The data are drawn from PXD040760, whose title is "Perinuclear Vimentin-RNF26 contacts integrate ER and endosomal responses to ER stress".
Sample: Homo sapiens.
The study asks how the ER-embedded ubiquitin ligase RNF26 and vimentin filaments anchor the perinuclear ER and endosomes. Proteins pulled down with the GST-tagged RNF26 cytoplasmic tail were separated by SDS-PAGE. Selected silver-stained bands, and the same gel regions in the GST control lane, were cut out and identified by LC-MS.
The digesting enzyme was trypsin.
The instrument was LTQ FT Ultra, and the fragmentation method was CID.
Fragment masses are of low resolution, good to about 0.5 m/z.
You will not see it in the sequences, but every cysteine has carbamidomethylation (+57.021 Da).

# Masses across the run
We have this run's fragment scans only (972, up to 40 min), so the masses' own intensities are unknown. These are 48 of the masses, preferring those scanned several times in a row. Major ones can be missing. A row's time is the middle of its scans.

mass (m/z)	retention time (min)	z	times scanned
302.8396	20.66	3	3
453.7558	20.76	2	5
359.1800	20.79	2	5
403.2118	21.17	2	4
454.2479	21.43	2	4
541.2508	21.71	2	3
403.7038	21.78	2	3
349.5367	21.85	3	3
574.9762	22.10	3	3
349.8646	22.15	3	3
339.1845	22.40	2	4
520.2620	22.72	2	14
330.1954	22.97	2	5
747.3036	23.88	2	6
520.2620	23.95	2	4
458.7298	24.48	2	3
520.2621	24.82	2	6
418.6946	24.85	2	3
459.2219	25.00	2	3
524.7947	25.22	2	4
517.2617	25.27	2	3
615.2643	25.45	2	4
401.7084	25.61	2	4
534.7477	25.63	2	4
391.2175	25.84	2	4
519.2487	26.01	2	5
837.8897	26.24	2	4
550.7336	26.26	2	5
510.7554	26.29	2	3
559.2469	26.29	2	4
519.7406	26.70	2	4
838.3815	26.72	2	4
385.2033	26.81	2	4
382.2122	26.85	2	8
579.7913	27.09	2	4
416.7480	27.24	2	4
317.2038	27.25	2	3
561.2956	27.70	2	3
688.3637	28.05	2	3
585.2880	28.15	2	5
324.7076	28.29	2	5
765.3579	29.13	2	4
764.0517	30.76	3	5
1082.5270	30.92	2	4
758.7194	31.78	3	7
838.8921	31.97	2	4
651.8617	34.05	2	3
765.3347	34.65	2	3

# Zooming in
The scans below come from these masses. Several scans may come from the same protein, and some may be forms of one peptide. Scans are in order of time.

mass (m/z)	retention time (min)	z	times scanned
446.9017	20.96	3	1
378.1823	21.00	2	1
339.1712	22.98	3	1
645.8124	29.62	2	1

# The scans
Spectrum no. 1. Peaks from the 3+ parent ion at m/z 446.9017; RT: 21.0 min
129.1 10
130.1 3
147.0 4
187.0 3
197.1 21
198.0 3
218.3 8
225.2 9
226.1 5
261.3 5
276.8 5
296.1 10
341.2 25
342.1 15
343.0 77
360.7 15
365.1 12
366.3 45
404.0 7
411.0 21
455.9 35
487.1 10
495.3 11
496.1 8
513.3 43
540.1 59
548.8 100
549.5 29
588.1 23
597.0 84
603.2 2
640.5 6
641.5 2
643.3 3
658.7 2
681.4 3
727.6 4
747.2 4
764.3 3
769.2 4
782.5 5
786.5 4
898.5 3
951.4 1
Top hit: EIADKTEKYNK, 0.99
From: Tax1-binding protein 1 (TAX1BP1, Q86VP1)
Labelled peaks:
147.0 → y1
261.3 → y2
276.8 → y4++
681.4 → y5
341.2 → y5++
782.5 → y6
455.9 → y7++
513.3 → y8++
343.0 → y8+++
548.8 → y9++
366.3 → y9+++
404.0 → y10+++
540.1 → b9++
597.0 → b10++
129.1 → y1-H2O
225.2 → b2-H2O
296.1 → b3-H2O
411.0 → b4-H2O
898.5 → b8-NH3

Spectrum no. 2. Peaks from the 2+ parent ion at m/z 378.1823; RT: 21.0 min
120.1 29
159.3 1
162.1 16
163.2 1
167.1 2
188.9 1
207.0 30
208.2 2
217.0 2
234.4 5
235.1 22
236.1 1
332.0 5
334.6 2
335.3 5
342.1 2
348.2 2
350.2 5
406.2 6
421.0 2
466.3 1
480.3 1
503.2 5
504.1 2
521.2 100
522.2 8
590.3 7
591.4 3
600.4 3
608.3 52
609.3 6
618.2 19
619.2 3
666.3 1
Top hit: FSDATSK, 0.99
From: Tax1-binding protein 1 (TAX1BP1, Q86VP1)
Labelled peaks:
335.3 → y3
406.2 → y4
521.2 → y5
608.3 → y6
235.1 → b2
350.2 → b3
421.0 → b4
503.2 → y5-H2O
590.3 → y6-H2O
332.0 → b3-H2O
207.0 → a2
591.4 → y6-H2O M+1

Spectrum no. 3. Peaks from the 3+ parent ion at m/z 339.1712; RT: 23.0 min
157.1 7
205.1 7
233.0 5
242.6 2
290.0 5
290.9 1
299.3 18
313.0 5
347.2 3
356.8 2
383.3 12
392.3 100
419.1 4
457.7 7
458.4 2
Top hit: TMADLHTAR, 0.99
From: Tax1-binding protein 1 (TAX1BP1, Q86VP1)
Labelled peaks:
347.2 → y3
299.3 → y5++
392.3 → y7++
457.7 → y8++
233.0 → b2
419.1 → b4
157.1 → y1-H2O
383.3 → y7-H2O++
205.1 → a2

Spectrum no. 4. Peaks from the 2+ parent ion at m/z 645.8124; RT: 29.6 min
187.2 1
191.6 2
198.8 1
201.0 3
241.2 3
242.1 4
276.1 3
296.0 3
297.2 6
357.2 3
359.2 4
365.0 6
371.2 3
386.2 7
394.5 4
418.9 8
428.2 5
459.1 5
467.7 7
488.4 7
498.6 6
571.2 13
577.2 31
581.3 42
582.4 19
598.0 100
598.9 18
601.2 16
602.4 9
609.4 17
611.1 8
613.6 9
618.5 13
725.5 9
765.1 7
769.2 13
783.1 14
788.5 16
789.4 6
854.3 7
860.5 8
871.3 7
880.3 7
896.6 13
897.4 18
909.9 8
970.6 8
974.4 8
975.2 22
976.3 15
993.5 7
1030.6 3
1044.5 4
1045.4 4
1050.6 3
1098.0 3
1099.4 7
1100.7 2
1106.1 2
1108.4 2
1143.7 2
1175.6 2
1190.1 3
Top hit: unknown

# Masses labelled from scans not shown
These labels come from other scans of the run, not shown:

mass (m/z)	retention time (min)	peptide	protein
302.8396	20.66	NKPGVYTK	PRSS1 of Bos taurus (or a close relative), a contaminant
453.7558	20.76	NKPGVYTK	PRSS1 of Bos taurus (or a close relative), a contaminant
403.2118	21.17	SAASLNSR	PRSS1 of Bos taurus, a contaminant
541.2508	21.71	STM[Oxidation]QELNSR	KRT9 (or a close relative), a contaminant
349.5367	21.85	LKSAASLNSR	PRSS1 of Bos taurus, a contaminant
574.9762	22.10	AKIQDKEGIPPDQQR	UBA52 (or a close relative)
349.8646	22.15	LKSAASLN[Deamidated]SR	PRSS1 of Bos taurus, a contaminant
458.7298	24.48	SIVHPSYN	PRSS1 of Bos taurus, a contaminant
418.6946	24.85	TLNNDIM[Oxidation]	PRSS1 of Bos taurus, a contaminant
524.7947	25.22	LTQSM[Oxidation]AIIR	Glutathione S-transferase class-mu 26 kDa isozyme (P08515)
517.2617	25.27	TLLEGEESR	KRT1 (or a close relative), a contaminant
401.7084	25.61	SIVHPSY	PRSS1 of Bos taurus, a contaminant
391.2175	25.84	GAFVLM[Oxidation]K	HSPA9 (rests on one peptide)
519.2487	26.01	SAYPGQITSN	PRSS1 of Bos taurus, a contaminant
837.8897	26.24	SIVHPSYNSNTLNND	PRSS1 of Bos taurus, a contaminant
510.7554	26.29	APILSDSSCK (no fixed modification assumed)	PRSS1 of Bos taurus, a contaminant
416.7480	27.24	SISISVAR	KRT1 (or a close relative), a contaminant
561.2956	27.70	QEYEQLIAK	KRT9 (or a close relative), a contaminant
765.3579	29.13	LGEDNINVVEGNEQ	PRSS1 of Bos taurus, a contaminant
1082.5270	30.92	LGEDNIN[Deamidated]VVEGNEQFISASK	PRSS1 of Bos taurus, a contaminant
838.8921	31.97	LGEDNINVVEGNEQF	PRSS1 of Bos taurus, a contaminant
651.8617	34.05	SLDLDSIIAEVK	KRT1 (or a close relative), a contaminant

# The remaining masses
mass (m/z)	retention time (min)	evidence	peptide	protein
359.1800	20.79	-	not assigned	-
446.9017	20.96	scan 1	EIADKTEKYNK	TAX1BP1
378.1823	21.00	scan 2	FSDATSK	TAX1BP1
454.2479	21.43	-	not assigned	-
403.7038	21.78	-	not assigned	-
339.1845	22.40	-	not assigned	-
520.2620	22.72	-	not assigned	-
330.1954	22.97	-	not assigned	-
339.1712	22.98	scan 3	TMADLHTAR	TAX1BP1
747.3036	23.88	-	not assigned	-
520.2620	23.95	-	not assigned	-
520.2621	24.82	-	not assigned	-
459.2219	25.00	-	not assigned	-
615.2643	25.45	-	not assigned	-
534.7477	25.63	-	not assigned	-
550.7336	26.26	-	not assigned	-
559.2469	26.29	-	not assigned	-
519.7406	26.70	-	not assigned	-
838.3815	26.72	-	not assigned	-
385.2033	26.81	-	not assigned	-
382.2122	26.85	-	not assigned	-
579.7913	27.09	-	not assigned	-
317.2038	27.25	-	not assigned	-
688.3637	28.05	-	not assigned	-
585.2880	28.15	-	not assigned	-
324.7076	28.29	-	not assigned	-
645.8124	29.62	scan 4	not assigned	-
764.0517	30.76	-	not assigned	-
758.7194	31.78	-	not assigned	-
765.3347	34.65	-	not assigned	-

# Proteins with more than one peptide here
- Scans 1, 2 and 3: 3 peptides of Tax1-binding protein 1 (TAX1BP1, Q86VP1). These scans cover residues 224-230, 387-395 and 530-540 of its 789 residues.